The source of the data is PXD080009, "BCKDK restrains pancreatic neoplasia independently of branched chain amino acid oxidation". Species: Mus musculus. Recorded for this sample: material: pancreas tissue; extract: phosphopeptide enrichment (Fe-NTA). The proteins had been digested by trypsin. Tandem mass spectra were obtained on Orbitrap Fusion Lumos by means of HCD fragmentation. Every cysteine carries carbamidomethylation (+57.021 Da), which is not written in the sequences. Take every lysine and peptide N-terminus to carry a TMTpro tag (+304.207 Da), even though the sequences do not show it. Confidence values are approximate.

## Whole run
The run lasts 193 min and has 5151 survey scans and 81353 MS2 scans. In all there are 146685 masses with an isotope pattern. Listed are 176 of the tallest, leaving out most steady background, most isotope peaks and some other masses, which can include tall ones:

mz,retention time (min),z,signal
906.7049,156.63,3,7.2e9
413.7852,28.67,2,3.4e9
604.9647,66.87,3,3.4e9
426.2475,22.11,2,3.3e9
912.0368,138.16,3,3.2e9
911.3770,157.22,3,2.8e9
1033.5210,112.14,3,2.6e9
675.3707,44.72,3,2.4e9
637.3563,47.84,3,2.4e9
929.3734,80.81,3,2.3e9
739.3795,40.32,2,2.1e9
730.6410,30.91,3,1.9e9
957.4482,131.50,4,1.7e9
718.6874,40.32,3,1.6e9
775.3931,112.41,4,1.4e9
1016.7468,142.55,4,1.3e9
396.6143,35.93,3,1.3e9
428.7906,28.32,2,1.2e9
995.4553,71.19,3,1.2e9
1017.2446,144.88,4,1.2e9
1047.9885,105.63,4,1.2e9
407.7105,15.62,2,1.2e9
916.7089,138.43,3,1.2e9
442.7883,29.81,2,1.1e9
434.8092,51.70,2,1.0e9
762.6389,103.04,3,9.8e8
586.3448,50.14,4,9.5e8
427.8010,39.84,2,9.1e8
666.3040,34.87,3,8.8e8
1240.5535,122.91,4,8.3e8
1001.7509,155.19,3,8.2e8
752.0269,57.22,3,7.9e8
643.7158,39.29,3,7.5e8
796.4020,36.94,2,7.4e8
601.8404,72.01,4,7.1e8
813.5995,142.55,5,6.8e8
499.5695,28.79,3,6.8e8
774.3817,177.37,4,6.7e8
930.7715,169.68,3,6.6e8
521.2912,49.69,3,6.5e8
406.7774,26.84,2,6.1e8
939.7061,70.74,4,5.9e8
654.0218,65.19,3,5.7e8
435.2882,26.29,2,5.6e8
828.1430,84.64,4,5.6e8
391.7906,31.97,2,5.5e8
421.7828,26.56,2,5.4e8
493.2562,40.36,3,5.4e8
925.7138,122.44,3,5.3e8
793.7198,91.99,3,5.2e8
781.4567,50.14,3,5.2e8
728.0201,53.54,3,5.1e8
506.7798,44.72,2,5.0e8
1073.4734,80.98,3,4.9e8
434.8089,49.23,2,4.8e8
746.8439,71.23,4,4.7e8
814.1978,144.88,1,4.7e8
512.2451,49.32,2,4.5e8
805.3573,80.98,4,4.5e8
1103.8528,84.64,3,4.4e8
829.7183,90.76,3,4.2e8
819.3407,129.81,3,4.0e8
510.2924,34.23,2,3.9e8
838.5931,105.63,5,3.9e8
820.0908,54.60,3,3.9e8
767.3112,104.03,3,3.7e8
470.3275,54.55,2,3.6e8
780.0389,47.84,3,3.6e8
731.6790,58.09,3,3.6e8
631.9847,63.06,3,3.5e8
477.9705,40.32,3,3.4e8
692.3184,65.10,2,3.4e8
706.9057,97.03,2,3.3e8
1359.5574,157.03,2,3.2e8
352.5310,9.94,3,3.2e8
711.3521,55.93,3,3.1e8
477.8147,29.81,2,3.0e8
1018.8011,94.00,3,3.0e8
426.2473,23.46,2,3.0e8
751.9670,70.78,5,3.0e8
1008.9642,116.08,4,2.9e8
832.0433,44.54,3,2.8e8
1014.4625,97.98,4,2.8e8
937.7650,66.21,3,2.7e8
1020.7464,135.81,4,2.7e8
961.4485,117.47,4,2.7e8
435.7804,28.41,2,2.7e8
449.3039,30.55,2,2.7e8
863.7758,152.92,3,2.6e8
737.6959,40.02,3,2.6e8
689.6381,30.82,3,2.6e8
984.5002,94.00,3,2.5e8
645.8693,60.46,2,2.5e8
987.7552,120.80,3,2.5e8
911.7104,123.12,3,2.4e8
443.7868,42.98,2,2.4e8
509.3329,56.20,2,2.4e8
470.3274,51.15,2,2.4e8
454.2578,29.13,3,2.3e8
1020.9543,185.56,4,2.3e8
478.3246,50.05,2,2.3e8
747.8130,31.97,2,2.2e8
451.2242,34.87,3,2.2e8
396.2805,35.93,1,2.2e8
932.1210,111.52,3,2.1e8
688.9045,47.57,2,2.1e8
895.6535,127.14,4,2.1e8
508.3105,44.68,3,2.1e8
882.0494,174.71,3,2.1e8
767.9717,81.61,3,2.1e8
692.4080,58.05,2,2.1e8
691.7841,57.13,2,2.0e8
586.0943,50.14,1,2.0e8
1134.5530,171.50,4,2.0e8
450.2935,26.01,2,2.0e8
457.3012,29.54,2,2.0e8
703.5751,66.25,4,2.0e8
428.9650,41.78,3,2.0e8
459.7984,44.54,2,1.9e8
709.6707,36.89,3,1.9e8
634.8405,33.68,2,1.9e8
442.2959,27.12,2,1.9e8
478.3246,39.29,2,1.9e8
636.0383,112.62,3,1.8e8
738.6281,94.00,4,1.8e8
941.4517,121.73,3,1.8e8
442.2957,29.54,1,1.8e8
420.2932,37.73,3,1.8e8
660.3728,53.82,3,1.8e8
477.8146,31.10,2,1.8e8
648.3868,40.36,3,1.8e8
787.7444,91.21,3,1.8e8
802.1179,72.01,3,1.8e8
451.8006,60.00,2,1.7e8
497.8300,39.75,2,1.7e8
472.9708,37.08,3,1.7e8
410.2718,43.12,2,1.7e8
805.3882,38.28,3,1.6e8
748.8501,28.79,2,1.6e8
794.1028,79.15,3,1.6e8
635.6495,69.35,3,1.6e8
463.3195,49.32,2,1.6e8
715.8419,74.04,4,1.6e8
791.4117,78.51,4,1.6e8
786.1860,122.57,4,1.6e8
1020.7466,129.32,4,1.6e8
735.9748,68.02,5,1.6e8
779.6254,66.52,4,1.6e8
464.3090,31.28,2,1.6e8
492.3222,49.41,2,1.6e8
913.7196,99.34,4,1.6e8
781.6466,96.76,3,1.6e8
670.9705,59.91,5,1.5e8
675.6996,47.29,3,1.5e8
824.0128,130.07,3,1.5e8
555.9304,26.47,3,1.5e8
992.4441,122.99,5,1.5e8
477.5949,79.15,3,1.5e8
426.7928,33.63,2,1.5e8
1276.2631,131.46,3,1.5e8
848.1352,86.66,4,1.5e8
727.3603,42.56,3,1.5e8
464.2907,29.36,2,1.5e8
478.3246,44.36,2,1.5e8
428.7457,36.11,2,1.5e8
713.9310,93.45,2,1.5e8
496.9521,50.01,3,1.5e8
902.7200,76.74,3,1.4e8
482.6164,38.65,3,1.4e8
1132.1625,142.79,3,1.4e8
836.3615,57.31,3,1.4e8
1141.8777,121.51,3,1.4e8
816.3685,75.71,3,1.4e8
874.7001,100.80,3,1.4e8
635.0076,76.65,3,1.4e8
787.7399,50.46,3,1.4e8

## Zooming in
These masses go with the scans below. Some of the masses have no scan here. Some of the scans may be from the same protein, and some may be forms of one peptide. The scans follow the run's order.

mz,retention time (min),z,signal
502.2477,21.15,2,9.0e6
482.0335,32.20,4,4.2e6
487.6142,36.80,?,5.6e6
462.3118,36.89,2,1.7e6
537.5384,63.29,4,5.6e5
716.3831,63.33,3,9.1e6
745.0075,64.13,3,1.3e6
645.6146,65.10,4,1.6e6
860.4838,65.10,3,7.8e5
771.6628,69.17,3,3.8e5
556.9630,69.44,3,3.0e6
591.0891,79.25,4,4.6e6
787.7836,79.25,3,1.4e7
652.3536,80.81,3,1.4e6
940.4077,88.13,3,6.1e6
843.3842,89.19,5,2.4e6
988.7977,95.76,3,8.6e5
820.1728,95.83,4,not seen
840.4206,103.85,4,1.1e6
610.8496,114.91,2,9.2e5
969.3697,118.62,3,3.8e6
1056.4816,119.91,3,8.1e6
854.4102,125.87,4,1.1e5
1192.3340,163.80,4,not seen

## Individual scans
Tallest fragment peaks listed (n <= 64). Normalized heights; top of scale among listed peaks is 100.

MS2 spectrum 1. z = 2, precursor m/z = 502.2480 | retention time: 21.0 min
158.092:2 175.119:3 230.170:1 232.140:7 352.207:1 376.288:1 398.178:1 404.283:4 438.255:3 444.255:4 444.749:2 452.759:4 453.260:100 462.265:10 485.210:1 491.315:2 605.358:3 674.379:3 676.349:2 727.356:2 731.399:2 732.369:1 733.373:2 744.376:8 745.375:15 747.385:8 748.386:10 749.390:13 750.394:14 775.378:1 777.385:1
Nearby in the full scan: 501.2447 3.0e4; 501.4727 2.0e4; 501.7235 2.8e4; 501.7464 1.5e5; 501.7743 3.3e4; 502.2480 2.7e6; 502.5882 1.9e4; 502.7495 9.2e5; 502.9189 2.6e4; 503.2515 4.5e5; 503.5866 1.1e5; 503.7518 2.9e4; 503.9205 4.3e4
Peak labels: y1 +R = 175.12; y2 +G = 232.14; b1 +V = 404.28; b2 +S = 491.32; b4 +GG = 605.36; y1-NH3 = 158.09; b5-H3PO4 = 674.38; b6-H3PO4 = 731.40; a1 = 376.29; prec-H3PO4 2+ = 453.26
Suggested sequence: VSGGS(+79.97)GR - 0.80; or none of these - 0.20

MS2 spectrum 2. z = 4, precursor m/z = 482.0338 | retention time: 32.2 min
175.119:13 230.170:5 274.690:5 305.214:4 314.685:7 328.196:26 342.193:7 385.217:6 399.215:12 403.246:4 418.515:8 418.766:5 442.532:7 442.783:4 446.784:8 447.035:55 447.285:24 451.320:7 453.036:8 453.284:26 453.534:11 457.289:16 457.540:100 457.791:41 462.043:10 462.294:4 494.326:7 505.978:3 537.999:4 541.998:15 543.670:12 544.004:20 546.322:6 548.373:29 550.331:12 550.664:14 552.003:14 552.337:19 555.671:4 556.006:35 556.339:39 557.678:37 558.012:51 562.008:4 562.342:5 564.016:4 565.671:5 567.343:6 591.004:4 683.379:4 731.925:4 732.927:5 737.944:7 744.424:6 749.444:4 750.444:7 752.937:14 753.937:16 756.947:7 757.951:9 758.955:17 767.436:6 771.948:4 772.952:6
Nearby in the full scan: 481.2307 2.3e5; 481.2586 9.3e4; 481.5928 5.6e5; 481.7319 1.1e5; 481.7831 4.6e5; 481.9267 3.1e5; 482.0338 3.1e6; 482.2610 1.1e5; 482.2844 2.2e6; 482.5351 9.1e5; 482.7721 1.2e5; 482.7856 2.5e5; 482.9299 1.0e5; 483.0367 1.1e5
Peak labels: no assignments
Suggested sequence: unassigned

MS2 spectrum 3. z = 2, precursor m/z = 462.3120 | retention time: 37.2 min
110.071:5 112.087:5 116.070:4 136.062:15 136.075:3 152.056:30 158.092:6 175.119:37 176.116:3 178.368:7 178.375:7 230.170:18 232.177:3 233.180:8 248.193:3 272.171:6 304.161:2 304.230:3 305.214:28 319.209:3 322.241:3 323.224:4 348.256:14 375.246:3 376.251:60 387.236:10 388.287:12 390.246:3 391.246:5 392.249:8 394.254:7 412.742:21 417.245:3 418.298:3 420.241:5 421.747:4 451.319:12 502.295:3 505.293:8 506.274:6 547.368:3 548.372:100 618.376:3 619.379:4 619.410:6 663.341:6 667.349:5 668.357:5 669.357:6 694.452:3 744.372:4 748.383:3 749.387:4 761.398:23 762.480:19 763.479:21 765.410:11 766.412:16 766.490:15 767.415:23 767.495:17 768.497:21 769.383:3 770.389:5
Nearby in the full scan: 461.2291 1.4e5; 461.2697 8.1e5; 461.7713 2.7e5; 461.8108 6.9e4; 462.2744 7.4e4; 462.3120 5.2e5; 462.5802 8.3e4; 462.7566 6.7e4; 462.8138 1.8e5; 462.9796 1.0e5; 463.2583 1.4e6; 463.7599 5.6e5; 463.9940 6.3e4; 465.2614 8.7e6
Peak labels: no assignments
Suggested sequence: no reliable match

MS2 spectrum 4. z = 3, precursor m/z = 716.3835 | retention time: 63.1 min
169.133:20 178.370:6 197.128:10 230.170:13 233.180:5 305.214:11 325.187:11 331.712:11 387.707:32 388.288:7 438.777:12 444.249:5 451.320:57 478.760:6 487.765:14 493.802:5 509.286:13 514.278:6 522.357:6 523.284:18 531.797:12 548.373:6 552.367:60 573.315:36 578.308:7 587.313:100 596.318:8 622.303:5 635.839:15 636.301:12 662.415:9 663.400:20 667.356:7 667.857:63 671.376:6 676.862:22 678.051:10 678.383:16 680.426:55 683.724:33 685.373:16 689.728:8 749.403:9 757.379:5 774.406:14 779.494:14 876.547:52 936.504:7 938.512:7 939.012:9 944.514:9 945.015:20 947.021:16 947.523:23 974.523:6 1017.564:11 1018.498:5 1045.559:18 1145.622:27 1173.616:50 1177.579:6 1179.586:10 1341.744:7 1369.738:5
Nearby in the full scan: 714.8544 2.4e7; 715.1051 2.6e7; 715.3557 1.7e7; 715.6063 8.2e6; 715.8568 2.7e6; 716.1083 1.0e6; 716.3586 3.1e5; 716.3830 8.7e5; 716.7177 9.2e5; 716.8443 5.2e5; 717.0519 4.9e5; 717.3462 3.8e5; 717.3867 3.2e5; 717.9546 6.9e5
Peak labels: y1 +K = 451.32; y2 +T = 552.37; y3 +Q = 680.43; y4 +V = 779.49; y5 +P = 876.55; y5 2+ = 438.78; b8 2+ = 636.30; y3-H2O = 662.42; y3-NH3 = 663.40; y3-H2O 2+ = 331.71; y6-H2O 2+ = 493.80; b4-H3PO4 = 774.41; b4-H3PO4 2+ = 387.71; b5-H3PO4 2+ = 444.25; b6-H3PO4 = 974.52; b6-H3PO4 2+ = 487.77; b7-H3PO4 = 1045.56; b7-H3PO4 2+ = 523.28; b8-H3PO4 = 1173.62; b8-H3PO4 2+ = 587.31; b9-H3PO4 2+ = 635.84; b10-H3PO4 = 1369.74; b10-H3PO4 2+ = 685.37; b11-H3PO4 2+ = 749.40; prec-H3PO4 3+ = 683.72; internal-PV-CO = 169.13; internal-PV = 197.13; internal-QPV = 325.19; whole tag = 305.21
Suggested sequence: S(+79.97)REDLSAQPVQTK - 0.99

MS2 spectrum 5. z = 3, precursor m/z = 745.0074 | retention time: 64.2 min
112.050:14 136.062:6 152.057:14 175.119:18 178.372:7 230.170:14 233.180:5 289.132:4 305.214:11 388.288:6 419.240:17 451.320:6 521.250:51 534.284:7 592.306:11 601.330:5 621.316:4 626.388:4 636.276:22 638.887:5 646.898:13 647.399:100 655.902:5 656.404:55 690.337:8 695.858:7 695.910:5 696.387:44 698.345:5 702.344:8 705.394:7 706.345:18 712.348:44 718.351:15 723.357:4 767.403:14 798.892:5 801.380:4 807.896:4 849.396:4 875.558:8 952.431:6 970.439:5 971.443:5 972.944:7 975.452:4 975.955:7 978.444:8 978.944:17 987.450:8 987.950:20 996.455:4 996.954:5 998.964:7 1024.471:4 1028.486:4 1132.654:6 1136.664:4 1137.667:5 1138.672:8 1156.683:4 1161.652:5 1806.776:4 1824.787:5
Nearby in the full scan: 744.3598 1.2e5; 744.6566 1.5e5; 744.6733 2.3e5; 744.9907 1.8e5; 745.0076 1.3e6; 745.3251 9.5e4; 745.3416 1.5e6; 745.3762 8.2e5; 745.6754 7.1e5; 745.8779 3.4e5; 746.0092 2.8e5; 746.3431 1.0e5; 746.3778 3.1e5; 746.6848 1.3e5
Peak labels: y1 +R = 175.12; y4 +SQM = 521.25; y5 +D = 636.28; y7 2+ +KD = 592.31; y9 2+ +FD = 723.36; b2 +DN = 534.28; b3 +S = 621.32; y2-NH3 = 289.13; y11-H3PO4 2+ = 801.38; b4-H3PO4 = 690.34; b6-H3PO4 = 952.43; b9-H3PO4 2+ = 807.90; prec-H3PO4 3+ = 712.35; whole tag = 305.21
Suggested sequence: DNSS(+79.97)FDKDDSQMR - 0.95

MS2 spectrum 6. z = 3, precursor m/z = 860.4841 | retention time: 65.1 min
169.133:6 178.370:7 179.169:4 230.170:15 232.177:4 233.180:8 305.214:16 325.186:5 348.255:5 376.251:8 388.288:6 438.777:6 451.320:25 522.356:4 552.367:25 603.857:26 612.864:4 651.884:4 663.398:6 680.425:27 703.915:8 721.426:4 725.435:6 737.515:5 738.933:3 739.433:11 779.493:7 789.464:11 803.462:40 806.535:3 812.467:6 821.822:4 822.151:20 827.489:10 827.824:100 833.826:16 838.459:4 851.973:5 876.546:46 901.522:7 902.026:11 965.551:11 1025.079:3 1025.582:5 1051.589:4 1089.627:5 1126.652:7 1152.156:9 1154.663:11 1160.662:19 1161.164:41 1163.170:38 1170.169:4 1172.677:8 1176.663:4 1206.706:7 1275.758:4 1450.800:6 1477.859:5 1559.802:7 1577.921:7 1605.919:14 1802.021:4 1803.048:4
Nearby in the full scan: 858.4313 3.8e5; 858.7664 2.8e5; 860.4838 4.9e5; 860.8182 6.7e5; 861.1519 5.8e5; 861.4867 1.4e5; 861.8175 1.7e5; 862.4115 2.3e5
Against scan 4, this peptide measures about 432.30 Da heavier. Shared peaks include scan 4's y1, y2, y3, y4, y5 and y5 2+.
Peak labels: y1 +K = 451.32; y2 +T = 552.37; y3 +Q = 680.43; y4 +V = 779.49; y5 +P = 876.55; y5 2+ = 438.78; y9 = 1275.76; y12 2+ +RED = 838.46; b1 +K = 737.52; y3-NH3 = 663.40; b2-H3PO4 = 806.54; b5-H3PO4 = 1206.71; b5-H3PO4 2+ = 603.86; b7-H3PO4 2+ = 703.92; b8-H3PO4 = 1477.86; b8-H3PO4 2+ = 739.43; b9-H3PO4 = 1605.92; b9-H3PO4 2+ = 803.46; b11-H3PO4 2+ = 901.52; b12-H3PO4 2+ = 965.55; prec-H3PO4 3+ = 827.82; internal-QPV = 325.19; whole tag = 305.21; b11-H3PO4 2+ isotope = 902.03
Suggested sequence: KS(+79.97)REDLSAQPVQTK - 0.98

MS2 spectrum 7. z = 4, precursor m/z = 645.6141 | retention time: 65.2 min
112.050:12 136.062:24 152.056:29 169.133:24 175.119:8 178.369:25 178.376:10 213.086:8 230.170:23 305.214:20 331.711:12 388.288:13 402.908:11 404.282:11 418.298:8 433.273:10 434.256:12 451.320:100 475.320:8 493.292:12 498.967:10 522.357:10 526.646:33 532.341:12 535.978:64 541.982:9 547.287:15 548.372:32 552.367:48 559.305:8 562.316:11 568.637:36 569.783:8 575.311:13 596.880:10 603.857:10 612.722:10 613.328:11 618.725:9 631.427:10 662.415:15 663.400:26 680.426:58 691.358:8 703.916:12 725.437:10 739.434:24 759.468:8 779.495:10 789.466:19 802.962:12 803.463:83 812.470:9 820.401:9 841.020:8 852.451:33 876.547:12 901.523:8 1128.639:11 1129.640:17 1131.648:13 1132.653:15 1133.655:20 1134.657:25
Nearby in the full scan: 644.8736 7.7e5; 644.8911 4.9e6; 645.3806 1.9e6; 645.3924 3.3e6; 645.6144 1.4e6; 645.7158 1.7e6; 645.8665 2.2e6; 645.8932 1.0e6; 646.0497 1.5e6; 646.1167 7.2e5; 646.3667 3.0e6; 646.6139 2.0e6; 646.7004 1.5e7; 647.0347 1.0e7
The same neutral mass as scan 6, in a different charge state and at about the same time. Recurring here: scan 6's y1, y2, y3, y4 and y5.
Peak labels: y1 +K = 451.32; y2 +T = 552.37; y3 +Q = 680.43; y4 +V = 779.50; y5 +P = 876.55; b9 2+ = 852.45; b9 3+ = 568.64; y3-H2O = 662.42; y3-NH3 = 663.40; y3-H2O 2+ = 331.71; b5-H3PO4 2+ = 603.86; b7-H3PO4 2+ = 703.92; b8-H3PO4 2+ = 739.43; b9-H3PO4 2+ = 803.46; b11-H3PO4 2+ = 901.52; whole tag = 305.21
Suggested sequence: KS(+79.97)REDLSAQPVQTK - 0.85; or KSREDLS(+79.97)AQPVQTK - 0.10
The doubt is over which residue is modified.

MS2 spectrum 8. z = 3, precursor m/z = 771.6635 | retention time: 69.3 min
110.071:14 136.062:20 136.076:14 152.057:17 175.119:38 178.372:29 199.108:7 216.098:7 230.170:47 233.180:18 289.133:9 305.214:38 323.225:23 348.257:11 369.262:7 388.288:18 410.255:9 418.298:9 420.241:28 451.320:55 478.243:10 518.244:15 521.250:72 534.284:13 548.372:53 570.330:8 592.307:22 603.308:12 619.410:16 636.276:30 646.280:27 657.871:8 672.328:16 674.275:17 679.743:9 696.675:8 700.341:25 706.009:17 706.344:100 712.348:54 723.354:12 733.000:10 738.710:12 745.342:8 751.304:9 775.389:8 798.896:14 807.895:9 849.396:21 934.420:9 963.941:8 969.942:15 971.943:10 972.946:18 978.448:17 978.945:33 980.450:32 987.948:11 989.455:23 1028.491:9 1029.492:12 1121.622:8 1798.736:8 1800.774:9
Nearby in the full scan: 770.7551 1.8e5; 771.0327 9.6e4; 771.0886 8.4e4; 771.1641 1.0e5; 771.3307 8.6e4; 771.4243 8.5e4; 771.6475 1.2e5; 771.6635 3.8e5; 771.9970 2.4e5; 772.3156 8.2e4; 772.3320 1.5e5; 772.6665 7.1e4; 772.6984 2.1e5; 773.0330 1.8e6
Against scan 5, the neutral mass is about 79.97 Da heavier. Recurring here: that scan's b2, y1, y4, y5, y7 2+ and y9 2+.
Peak labels: y1 +R = 175.12; y4 +SQM = 521.25; y5 +D = 636.28; y6 +D = 751.30; y7 2+ +K = 592.31; y9 2+ +FD = 723.35; b1 +D = 420.24; b2 +N = 534.28; y2-NH3 = 289.13; b3-H3PO4 = 603.31; whole tag = 305.21
Suggested sequence: DNS(+79.97)S(+79.97)FDKDDSQMR - 0.99

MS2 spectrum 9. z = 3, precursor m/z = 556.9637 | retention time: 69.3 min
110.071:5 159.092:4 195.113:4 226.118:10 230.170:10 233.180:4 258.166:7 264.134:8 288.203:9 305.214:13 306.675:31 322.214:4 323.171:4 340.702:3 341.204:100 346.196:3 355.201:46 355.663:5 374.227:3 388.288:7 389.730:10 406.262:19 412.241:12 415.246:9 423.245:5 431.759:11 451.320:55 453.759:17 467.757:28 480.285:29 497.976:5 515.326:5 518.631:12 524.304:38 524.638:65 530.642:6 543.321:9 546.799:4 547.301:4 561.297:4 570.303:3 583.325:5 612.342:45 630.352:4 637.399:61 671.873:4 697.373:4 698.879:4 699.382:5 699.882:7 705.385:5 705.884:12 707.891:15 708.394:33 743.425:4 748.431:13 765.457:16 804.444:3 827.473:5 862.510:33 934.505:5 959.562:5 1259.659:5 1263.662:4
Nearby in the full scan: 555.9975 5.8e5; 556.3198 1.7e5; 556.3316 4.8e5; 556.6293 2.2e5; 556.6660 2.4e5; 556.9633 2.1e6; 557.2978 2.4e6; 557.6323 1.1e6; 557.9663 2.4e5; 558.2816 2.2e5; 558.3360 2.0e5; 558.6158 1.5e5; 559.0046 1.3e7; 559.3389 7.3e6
Peak labels: y1 +K = 451.32; y2 +W = 637.40; y3 +Q = 765.46; y4 +P = 862.51; y4 2+ = 431.76; y5 +P = 959.56; y5 2+ = 480.29; b1 +T = 406.26; b2 +H = 543.32; b3 2+ +S(+79.97) = 355.66; y3-NH3 = 748.43; y4-NH3 2+ = 423.25; y7-H3PO4 2+ = 583.33; b3-H3PO4 = 612.34; b3-H3PO4 2+ = 306.68; b4-H3PO4 2+ = 355.20; b6-H3PO4 = 934.51; b6-H3PO4 2+ = 467.76; a2 = 515.33; prec-H3PO4 3+ = 524.30; internal-PP = 195.11; internal-PQ = 226.12; internal-PPQ = 323.17; Imm-H = 110.07; Imm-W = 159.09; whole tag = 305.21; prec-H3PO4 3+ isotope = 524.64
Suggested sequence: THS(+79.97)PPQWK - 0.99

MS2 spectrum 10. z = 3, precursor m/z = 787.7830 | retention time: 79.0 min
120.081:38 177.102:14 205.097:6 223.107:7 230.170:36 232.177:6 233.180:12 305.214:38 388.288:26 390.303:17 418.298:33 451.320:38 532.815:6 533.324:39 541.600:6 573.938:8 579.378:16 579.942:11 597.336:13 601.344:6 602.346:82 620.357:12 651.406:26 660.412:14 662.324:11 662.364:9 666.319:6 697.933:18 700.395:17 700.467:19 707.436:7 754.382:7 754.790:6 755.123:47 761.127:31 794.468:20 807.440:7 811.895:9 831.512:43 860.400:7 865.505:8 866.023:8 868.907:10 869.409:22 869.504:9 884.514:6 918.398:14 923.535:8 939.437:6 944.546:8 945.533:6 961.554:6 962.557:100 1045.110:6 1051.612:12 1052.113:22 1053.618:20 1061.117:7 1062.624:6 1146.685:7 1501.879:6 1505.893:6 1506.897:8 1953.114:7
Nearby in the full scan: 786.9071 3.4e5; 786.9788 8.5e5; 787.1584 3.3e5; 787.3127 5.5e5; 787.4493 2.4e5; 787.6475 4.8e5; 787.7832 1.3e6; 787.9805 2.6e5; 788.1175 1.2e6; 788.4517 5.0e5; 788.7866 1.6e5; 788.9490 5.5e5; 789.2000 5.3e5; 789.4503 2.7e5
Peak labels: y1 +K = 451.32; y2 +Q = 579.38; y3 +Q = 707.44; y4 +S = 794.47; y5 +A = 865.51; y6 +P = 962.56; y7 2+ +K = 697.93; y10 2+ +PGL = 831.51; b1 +I = 418.30; b2 +D = 533.32; b7 2+ = 700.40; y6-H2O = 944.55; y6-NH3 = 945.53; y11-H3PO4 2+ = 866.02; y12-H3PO4 2+ = 923.54; b3-H3PO4 = 602.35; b6-H3PO4 = 869.50; b7-H3PO4 2+ = 651.41; a1 = 390.30; prec-H3PO4 3+ = 755.12; internal-PGLK = 700.47; whole tag = 305.21
Suggested sequence: IDS(+79.97)PGLKPASQQK - 0.99

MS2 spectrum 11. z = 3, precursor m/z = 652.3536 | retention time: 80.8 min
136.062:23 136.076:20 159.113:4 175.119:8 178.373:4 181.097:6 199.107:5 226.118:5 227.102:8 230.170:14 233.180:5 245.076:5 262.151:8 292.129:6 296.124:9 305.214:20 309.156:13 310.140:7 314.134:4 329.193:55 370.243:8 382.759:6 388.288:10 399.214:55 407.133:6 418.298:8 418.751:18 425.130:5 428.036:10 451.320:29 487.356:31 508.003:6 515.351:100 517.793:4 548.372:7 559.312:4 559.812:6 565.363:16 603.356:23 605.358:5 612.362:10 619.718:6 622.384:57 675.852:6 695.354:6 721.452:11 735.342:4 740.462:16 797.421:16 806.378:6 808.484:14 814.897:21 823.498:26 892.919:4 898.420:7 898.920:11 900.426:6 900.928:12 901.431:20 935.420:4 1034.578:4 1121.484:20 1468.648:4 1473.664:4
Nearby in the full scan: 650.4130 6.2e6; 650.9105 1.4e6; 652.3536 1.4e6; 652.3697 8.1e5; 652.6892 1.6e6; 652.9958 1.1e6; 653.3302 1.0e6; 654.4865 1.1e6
Peak labels: y1 +K = 451.32; y2 +N = 565.36; y3 +G = 622.38; y4 +V = 721.45; y5 +S = 808.48; y7 +PE = 1034.58; y7 2+ = 517.79; b2 +PI = 515.35; b4 +PQ = 740.46; y3-NH3 = 605.36; y8-H3PO4 2+ = 559.31; b5-H3PO4 = 823.50; a2 = 487.36; internal-PES-H2O = 296.12; internal-PES = 314.13; internal-PQT(+79.97) = 407.13; whole tag = 305.21; y8-H3PO4 2+ isotope = 559.81
Suggested sequence: PIPQT(+79.97)PESVGNK - 0.99

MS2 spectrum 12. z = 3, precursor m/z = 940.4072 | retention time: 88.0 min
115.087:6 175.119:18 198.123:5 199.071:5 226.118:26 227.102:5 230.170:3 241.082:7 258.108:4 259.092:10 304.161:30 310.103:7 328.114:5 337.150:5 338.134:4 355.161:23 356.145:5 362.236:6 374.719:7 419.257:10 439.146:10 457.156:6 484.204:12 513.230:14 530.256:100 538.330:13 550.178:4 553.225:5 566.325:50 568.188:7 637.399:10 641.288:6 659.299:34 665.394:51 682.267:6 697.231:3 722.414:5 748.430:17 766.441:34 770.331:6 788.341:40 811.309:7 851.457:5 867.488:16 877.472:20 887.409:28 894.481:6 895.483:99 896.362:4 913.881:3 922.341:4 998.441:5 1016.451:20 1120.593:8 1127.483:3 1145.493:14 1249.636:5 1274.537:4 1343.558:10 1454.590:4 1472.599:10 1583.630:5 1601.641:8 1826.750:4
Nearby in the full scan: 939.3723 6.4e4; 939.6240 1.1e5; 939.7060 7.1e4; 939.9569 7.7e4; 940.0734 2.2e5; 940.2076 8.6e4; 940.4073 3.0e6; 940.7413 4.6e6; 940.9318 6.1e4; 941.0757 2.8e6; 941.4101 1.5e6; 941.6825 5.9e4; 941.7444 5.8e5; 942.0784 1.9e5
Peak labels: y1 +R = 175.12; y2 +E = 304.16; y4 +PE = 530.26; y5 +E = 659.30; y6 +E = 788.34; y7 +V = 887.41; y8 +E = 1016.45; y9 +E = 1145.49; y10 +E = 1274.54; b1 +G = 362.24; b2 +G = 419.26; b3 +F = 566.33; b4 +V = 665.39; b5 +T = 766.44; b6 +E = 895.48; b8 +PQ = 1120.59; b9 +E = 1249.64; y4-NH3 = 513.23; y5-H2O = 641.29; y6-H2O = 770.33; y8-H2O = 998.44; y9-H2O = 1127.48; y11-H3PO4 = 1343.56; y12-H3PO4 = 1472.60; y13-H3PO4 = 1601.64; y15-H3PO4 = 1826.75; y15-H3PO4 2+ = 913.88; b5-H2O = 748.43; b6-H2O = 877.47; a3 = 538.33; a4 = 637.40; a6 = 867.49; internal-PQ-CO = 198.12; internal-PQ = 226.12; internal-EP = 227.10; internal-EE-H2O = 241.08; internal-QE = 258.11; internal-EE = 259.09; internal-EPQ-H2O = 337.15; internal-EEP-H2O = 338.13; internal-EPQ = 355.16; internal-EEP = 356.15; internal-EPQE = 484.20
Suggested sequence: GGFVTEPQEES(+79.97)EEEVEEPEER - 0.99

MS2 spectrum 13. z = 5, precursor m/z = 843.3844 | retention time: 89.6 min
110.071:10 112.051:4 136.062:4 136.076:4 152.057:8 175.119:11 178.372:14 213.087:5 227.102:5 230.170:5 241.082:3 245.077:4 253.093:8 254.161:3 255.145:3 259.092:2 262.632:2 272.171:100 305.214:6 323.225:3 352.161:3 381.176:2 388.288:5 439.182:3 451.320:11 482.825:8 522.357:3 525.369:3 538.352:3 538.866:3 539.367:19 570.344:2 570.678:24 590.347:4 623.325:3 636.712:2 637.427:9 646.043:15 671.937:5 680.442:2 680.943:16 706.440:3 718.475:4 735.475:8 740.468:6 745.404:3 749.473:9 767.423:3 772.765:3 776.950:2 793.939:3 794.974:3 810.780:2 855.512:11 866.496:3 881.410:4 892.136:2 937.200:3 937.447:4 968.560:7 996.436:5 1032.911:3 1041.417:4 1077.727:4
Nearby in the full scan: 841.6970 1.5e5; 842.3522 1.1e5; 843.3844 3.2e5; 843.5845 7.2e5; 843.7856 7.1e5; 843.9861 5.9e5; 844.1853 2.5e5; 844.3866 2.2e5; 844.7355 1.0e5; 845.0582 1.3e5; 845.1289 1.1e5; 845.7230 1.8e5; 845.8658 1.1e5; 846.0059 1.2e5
Peak labels: y1 +R = 175.12; y2 +P = 272.17; y4 2+ +HD = 262.63; y5 +V = 623.33; y7 +EE = 881.41; y8 +D = 996.44; b3 2+ +KVQ = 482.83; b4 +I = 1077.73; b4 2+ = 539.37; b6 2+ +PV = 637.43; b7 2+ +S = 680.94; b8 2+ +H = 749.47; b10 2+ +PD = 855.51; b10 3+ = 570.68; b12 2+ +PE = 968.56; b12 3+ = 646.04; y2-H2O = 254.16; y2-NH3 = 255.15; b7-H2O 2+ = 671.94; b8-H2O 2+ = 740.47; internal-PD = 213.09; internal-PE = 227.10; internal-EE-H2O = 241.08; internal-ED = 245.08; internal-HD = 253.09; internal-EE = 259.09; internal-VHD = 352.16; internal-PDPE = 439.18; Imm-H = 110.07; Imm-Y = 136.08; whole tag = 305.21
Suggested sequence: KVQIPVSHPDPEPVS(+79.97)DNEDDS(+79.97)YDEEVHDPR - 0.45; or KVQIPVSHPDPEPVS(+79.97)DNEDDSY(+79.97)DEEVHDPR - 0.25; or KVQIPVSHPDPEPVSDNEDDS(+79.97)Y(+79.97)DEEVHDPR - 0.20
The doubt is over which residue is modified.

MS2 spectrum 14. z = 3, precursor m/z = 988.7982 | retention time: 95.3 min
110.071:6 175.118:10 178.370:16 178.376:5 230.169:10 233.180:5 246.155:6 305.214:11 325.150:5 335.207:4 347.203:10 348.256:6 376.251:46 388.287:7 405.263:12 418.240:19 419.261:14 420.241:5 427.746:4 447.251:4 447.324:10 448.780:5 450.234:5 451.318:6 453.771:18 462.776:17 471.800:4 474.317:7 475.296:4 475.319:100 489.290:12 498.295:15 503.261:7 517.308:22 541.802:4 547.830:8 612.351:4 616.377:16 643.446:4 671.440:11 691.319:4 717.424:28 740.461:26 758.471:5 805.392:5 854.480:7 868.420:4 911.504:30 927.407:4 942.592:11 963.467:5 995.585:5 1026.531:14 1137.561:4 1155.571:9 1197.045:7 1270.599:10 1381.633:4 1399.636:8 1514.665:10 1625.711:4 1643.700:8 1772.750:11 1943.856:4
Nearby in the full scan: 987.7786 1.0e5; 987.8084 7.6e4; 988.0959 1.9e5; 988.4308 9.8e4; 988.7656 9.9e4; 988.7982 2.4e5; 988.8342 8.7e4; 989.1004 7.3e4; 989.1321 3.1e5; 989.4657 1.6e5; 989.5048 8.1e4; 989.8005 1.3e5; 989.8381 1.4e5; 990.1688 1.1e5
Peak labels: y1 +R = 175.12; y2 +A = 246.16; y3 +T = 347.20; y4 +A = 418.24; y5 +V = 517.31; y6 +V = 616.38; y7 +T = 717.42; y8 +H = 854.48; y8 2+ = 427.75; y9 +G = 911.50; y10 +D = 1026.53; y11 +E = 1155.57; y12 +D = 1270.60; y13 +E = 1399.64; y14 +D = 1514.67; y15 +E = 1643.70; y16 +E = 1772.75; b1 +A = 376.25; b2 +V = 475.32; b4 +PV = 671.44; b5 +S = 758.47; y9-H2O 2+ = 447.25; y11-H2O = 1137.56; y13-H2O = 1381.63; y13-H2O 2+ = 691.32; y15-H2O = 1625.71; y17-H2O 2+ = 927.41; b5-H2O = 740.46; b8-H3PO4 = 995.59; a1 = 348.26; a2 = 447.32; a4 = 643.45; Imm-H = 110.07; whole tag = 305.21
Suggested sequence: AVPVSPS(+79.97)AVEEDEDEDGHTVVATAR - 0.70; or AVPVS(+79.97)PSAVEEDEDEDGHTVVATAR - 0.25
The doubt is over which residue is modified.

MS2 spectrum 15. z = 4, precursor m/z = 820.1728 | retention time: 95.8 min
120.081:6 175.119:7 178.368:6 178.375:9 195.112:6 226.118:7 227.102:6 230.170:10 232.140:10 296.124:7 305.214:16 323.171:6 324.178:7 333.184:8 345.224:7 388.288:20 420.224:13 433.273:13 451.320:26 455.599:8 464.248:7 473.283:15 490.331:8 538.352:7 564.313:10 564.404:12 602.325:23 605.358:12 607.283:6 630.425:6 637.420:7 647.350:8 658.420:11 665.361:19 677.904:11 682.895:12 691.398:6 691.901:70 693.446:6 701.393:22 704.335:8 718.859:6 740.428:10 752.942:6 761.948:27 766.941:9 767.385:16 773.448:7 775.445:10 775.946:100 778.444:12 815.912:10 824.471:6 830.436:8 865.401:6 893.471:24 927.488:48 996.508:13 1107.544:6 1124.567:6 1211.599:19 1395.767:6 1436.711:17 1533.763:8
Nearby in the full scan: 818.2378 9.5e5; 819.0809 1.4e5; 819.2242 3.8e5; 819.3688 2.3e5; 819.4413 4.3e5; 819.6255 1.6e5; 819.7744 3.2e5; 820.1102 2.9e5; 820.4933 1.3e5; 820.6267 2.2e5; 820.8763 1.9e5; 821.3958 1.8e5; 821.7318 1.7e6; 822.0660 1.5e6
Peak labels: y1 +R = 175.12; y2 +G = 232.14; y3 +L = 345.22; y4 +Q = 473.28; y5 +E = 602.33; y6 +V = 701.39; y7 +E = 830.44; y8 +P = 927.49; y8 2+ = 464.25; b1 +Q = 433.27; b2 +M = 564.31; b3 +T = 665.36; b4 +L = 778.44; y9-H3PO4 = 996.51; y10-H3PO4 = 1124.57; y11-H3PO4 = 1211.60; y13-H3PO4 = 1436.71; y13-H3PO4 2+ = 718.86; y14-H3PO4 = 1533.76; y14-H3PO4 2+ = 767.39; b3-H2O = 647.35; b7-NH3 2+ = 682.90; b9-NH3 2+ = 766.94; prec-NH3 4+ = 815.91; internal-PPQ = 323.17; internal-PPPQ = 420.22; internal-GKPA = 658.42; whole tag = 305.21
Suggested sequence: QMTLNGKPAPPPQSQS(+79.97)PEVEQLGR - 0.90

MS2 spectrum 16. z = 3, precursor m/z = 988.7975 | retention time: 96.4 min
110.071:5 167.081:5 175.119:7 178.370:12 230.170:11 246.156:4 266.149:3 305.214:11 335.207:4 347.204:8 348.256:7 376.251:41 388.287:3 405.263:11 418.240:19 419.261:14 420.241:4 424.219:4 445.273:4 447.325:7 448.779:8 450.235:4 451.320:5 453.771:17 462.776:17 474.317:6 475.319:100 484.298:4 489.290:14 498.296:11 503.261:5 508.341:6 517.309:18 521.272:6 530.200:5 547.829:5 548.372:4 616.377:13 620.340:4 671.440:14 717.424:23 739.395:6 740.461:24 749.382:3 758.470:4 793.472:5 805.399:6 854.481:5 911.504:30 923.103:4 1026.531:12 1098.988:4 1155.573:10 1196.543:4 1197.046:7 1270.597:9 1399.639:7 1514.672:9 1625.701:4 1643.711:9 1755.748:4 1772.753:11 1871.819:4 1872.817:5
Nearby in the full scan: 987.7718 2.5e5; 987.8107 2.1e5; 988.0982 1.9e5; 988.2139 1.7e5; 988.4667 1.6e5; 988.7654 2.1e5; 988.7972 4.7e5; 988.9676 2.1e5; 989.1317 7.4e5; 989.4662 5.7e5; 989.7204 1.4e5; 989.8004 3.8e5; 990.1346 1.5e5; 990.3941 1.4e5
Peak labels: y1 +R = 175.12; y2 +A = 246.16; y3 +T = 347.20; y4 +A = 418.24; y5 +V = 517.31; y6 +V = 616.38; y7 +T = 717.42; y8 +H = 854.48; y9 +G = 911.50; y10 +D = 1026.53; y11 +E = 1155.57; y12 +D = 1270.60; y13 +E = 1399.64; y14 +D = 1514.67; y15 +E = 1643.71; y16 +E = 1772.75; y17 +V = 1871.82; b1 +A = 376.25; b2 +V = 475.32; b4 +PV = 671.44; b5 +S = 758.47; y15-H2O = 1625.70; y23-H3PO4 2+ = 1196.54; b5-H2O = 740.46; a1 = 348.26; a2 = 447.33; Imm-H = 110.07; whole tag = 305.21; y23-H3PO4 2+ isotope = 1197.05; y17 isotope = 1872.82
Suggested sequence: AVPVSPS(+79.97)AVEEDEDEDGHTVVATAR - 0.60; or AVPVS(+79.97)PSAVEEDEDEDGHTVVATAR - 0.35
The doubt is over which residue is modified.

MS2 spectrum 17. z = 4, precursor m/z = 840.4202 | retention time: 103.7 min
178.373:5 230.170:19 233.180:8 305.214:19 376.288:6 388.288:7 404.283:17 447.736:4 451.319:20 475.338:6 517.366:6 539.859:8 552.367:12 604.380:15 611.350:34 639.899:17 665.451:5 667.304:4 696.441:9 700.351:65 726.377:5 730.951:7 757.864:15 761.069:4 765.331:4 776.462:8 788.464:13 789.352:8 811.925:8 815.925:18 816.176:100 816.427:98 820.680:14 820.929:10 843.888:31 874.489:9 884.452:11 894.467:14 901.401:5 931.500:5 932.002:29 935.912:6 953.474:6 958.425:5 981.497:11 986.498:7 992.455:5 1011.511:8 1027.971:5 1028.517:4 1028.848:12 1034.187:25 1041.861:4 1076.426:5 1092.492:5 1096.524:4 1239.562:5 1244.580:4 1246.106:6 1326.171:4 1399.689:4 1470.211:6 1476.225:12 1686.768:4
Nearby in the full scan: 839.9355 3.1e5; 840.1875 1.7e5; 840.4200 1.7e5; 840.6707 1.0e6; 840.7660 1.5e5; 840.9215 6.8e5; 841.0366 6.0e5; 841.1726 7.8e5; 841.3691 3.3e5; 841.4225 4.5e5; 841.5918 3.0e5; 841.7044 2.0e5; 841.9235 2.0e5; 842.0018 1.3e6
Peak labels: no assignments
Suggested sequence: unknown

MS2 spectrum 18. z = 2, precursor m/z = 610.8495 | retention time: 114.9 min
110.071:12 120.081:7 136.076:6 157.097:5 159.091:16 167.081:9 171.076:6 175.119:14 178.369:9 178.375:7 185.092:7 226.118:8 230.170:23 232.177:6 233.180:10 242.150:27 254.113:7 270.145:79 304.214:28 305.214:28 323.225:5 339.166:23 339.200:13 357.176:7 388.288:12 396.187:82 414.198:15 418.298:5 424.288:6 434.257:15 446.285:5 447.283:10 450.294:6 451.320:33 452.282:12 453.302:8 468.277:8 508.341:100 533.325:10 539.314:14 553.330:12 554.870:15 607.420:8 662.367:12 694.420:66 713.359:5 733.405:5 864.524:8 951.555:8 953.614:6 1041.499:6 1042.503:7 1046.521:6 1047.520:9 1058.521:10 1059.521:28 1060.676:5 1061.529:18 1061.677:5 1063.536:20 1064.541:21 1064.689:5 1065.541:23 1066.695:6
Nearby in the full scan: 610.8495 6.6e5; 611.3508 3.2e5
Peak labels: no assignments
Suggested sequence: no peptide assigned

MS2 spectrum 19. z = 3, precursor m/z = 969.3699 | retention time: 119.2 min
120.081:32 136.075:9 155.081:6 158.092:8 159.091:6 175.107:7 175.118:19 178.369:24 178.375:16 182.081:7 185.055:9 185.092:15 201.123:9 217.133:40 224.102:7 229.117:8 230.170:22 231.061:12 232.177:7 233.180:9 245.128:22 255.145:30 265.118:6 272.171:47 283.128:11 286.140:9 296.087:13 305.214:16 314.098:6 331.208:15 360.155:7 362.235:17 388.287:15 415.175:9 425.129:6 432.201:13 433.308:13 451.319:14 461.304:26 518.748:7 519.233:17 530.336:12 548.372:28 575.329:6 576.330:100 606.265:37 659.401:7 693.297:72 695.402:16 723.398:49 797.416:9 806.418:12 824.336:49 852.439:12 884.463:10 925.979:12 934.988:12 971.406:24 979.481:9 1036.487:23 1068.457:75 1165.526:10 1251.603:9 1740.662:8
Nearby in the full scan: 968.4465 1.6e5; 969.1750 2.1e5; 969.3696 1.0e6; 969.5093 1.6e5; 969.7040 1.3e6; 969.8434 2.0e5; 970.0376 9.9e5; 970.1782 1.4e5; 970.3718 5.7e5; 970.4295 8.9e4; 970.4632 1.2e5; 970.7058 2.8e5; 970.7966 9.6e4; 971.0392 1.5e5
Peak labels: y1 +R = 175.12; y2 +P = 272.17; y3 +C = 432.20; y4 +S = 519.23; y5 +S = 606.27; y6 +S = 693.30; y7 +M = 824.34; y8 +F = 971.41; y9 +P = 1068.46; b1 +G = 362.24; b2 +V = 461.30; b3 +D = 576.33; b4 +F = 723.40; b5 +E = 852.44; y1-NH3 = 158.09; y2-NH3 = 255.15; y3-NH3 = 415.18; b7-H3PO4 = 1036.49; b8-H3PO4 = 1165.53; b13-H3PO4 = 1740.66; a2 = 433.31; a4 = 695.40; internal-PF-CO = 217.13; internal-DD = 231.06; internal-PF = 245.13; internal-DPF = 360.16; Imm-F = 120.08; whole tag = 305.21
Suggested sequence: GVDFES(+79.97)DEDDDDDPFMSSSCPR - 0.99

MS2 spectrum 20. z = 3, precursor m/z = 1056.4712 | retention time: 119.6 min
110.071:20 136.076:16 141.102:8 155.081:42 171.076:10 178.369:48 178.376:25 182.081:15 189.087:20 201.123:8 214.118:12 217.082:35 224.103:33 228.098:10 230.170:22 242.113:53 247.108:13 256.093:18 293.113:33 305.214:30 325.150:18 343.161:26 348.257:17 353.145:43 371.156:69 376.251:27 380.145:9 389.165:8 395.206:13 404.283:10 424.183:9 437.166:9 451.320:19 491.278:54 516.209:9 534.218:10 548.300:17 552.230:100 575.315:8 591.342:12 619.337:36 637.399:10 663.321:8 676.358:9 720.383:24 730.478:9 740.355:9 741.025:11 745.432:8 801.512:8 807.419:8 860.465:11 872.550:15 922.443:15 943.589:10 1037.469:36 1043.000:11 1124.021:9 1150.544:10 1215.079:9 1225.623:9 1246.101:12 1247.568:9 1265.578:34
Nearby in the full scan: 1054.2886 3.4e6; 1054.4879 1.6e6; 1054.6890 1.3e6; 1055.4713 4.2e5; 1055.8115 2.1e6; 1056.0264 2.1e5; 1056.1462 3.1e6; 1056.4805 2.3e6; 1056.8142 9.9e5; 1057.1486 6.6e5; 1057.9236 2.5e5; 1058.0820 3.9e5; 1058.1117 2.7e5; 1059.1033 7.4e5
Peak labels: y1 +Y = 182.08; y5 = 552.23; b1 +A = 376.25; b2 +D = 491.28; b3 +G = 548.30; b4 +A = 619.34; b5 +T = 720.38; b6 +S = 807.42; b7 +D = 922.44; b8 +D = 1037.47; b9 +L = 1150.54; b10 +D = 1265.58; y2-H2O = 293.11; y3-H2O = 380.15; y4-H2O = 437.17; y5-H2O = 534.22; b10-H2O = 1247.57; b18-H3PO4 2+ = 1124.02; a1 = 348.26; a4 = 591.34; internal-PGS-H2O = 224.10; internal-PGS = 242.11; internal-PGSE = 371.16; Imm-H = 110.07; Imm-Y = 136.08; whole tag = 305.21
Suggested sequence: ADGATSDDLDLHDDRLS(+79.97)YLSAPGSEY - 0.75; or ADGATSDDLDLHDDRLSYLS(+79.97)APGSEY - 0.20
The doubt is over which residue is modified.

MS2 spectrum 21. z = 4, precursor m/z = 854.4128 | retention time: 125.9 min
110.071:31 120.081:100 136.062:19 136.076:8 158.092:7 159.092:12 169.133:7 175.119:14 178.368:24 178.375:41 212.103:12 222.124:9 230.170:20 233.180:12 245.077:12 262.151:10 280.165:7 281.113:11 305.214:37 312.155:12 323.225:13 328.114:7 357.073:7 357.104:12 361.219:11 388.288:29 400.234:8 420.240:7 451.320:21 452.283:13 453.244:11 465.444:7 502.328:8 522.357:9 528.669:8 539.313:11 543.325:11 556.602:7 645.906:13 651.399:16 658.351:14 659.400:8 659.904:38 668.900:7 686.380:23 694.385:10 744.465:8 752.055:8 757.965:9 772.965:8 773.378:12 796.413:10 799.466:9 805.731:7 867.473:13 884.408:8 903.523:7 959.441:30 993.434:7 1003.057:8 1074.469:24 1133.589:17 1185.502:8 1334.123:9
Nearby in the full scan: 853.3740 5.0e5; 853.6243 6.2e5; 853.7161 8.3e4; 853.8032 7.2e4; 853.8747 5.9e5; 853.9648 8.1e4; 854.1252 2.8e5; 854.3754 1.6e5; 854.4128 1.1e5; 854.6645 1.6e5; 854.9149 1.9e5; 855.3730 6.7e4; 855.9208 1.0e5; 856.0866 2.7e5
Peak labels: y1 +R = 175.12; y2 +S = 262.15; y3 +V = 361.22; y22 3+ = 959.44; b1 +F = 452.28; b2 +S = 539.31; b3 +F = 686.38; b4 +L = 799.47; b6 2+ +SK = 659.90; b8 2+ +PV = 757.97; y1-NH3 = 158.09; y5-H3PO4 = 543.33; y6-H3PO4 = 658.35; y7-H3PO4 = 773.38; y10-H3PO4 = 1074.47; internal-PVD = 312.16; Imm-F = 120.08; whole tag = 305.21
Suggested sequence: FSFLSKPVDENNQQDGEDDS(+79.97)LVSR - 0.98

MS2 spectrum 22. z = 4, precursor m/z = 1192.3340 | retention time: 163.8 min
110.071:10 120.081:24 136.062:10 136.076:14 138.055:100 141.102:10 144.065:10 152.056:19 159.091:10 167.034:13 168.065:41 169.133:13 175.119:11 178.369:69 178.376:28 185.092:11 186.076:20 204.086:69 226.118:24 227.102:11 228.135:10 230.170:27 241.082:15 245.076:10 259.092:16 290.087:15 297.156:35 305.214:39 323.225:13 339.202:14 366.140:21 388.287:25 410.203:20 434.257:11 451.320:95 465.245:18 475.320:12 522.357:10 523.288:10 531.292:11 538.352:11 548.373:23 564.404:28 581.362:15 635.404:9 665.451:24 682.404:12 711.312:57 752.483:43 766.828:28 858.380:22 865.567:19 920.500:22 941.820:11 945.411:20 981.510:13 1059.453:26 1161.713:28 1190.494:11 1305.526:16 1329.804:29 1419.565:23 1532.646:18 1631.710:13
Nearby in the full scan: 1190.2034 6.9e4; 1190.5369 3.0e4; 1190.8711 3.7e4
Peak labels: y1 +K = 451.32; y2 +L = 564.40; y3 +T = 665.45; y4 +S = 752.48; y5 +L = 865.57; y8 +PAQ = 1161.71; y8 2+ = 581.36; y10 +PA = 1329.80; b1 +C = 465.25; b3 +MD = 711.31; b4 +F = 858.38; b5 +S = 945.41; b6 +N = 1059.45; b7 +M = 1190.49; b8 +D = 1305.53; b9 +N = 1419.57; b10 +I = 1532.65; b11 +V = 1631.71; internal-PAQ = 297.16; internal-PQL = 339.20; internal-QPSP = 410.20; internal-PSPQL = 523.29; Imm-F = 120.08; whole tag = 305.21
Suggested sequence: CMDFSNMDNIVQPSPQLSSPILS(+79.97)PVQS(+79.97)PAPAQLSTLK - 0.15; or CMDFSNMDNIVQPS(+79.97)PQLSSPILSPVQS(+79.97)PAPAQLSTLK - 0.15; or CMDFSNMDNIVQPSPQLSS(+79.97)PILSPVQS(+79.97)PAPAQLSTLK - 0.15; or CMDFSNMDNIVQPS(+79.97)PQLSS(+79.97)PILSPVQSPAPAQLSTLK - 0.10; or none of these - 0.45
The doubt is over which residue is modified.

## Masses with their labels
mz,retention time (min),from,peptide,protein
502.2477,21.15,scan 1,VSGGS(+79.97)GR (uncertain),"Virma, if the peptide is right"
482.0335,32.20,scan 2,no label,-
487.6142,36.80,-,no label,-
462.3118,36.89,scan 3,no label,-
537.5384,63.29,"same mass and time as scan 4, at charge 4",S(+79.97)REDLSAQPVQTK,Tjp1
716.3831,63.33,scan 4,S(+79.97)REDLSAQPVQTK,Tjp1
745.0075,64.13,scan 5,DNSS(+79.97)FDKDDSQMR,R3hdm1
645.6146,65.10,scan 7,KS(+79.97)REDLSAQPVQTK (site uncertain),Tjp1
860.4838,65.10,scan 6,KS(+79.97)REDLSAQPVQTK,Tjp1
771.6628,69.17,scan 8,DNS(+79.97)S(+79.97)FDKDDSQMR,R3hdm1
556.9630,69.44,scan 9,THS(+79.97)PPQWK,R3hdm1
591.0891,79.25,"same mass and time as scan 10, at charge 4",IDS(+79.97)PGLKPASQQK,Tjp1
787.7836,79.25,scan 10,IDS(+79.97)PGLKPASQQK,Tjp1
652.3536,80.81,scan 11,PIPQT(+79.97)PESVGNK,Nup98
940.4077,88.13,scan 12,GGFVTEPQEES(+79.97)EEEVEEPEER,G3bp1
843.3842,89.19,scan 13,KVQIPVSHPDPEPVS(+79.97)DNEDDS(+79.97)YDEEVHDPR (site uncertain),Tjp1
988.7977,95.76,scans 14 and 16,AVPVSPS(+79.97)AVEEDEDEDGHTVVATAR (site uncertain),Tjp1
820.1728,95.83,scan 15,QMTLNGKPAPPPQSQS(+79.97)PEVEQLGR,Nup98
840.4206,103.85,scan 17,no label,-
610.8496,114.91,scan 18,no label,-
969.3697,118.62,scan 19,GVDFES(+79.97)DEDDDDDPFMSSSCPR,Mre11
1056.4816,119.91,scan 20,ADGATSDDLDLHDDRLS(+79.97)YLSAPGSEY (site uncertain),Tjp1
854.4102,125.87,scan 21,FSFLSKPVDENNQQDGEDDS(+79.97)LVSR,Nup98
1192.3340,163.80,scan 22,CMDFSNMDNIVQPSPQLSSPILS(+79.97)PVQS(+79.97)PAPAQLSTLK (only a guess),"R3hdm1, if the peptide is right"

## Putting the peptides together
- Scans 4, 6, 7, 10, 13, 14, 16 and 20: 6 peptides of Tight junction protein 1 (Tjp1, P39447). These scans cover residues 111-140, 616-629, 805-830, 910-922 and 1610-1634 of its 1745 residues.
- Scans 5, 8 and 9: 2 peptides of R3H domain containing 1 (R3hdm1, E9Q9Q2). These scans cover residues 259-271 and 879-886 of its 1135 residues. Scan 22 may belong here too.
- Scans 11, 15 and 21: 3 peptides of Nuclear pore complex protein Nup98-Nup96 (Nup98, Q6PFD9). These scans cover residues 634-657, 666-677 and 919-942 of its 1816 residues.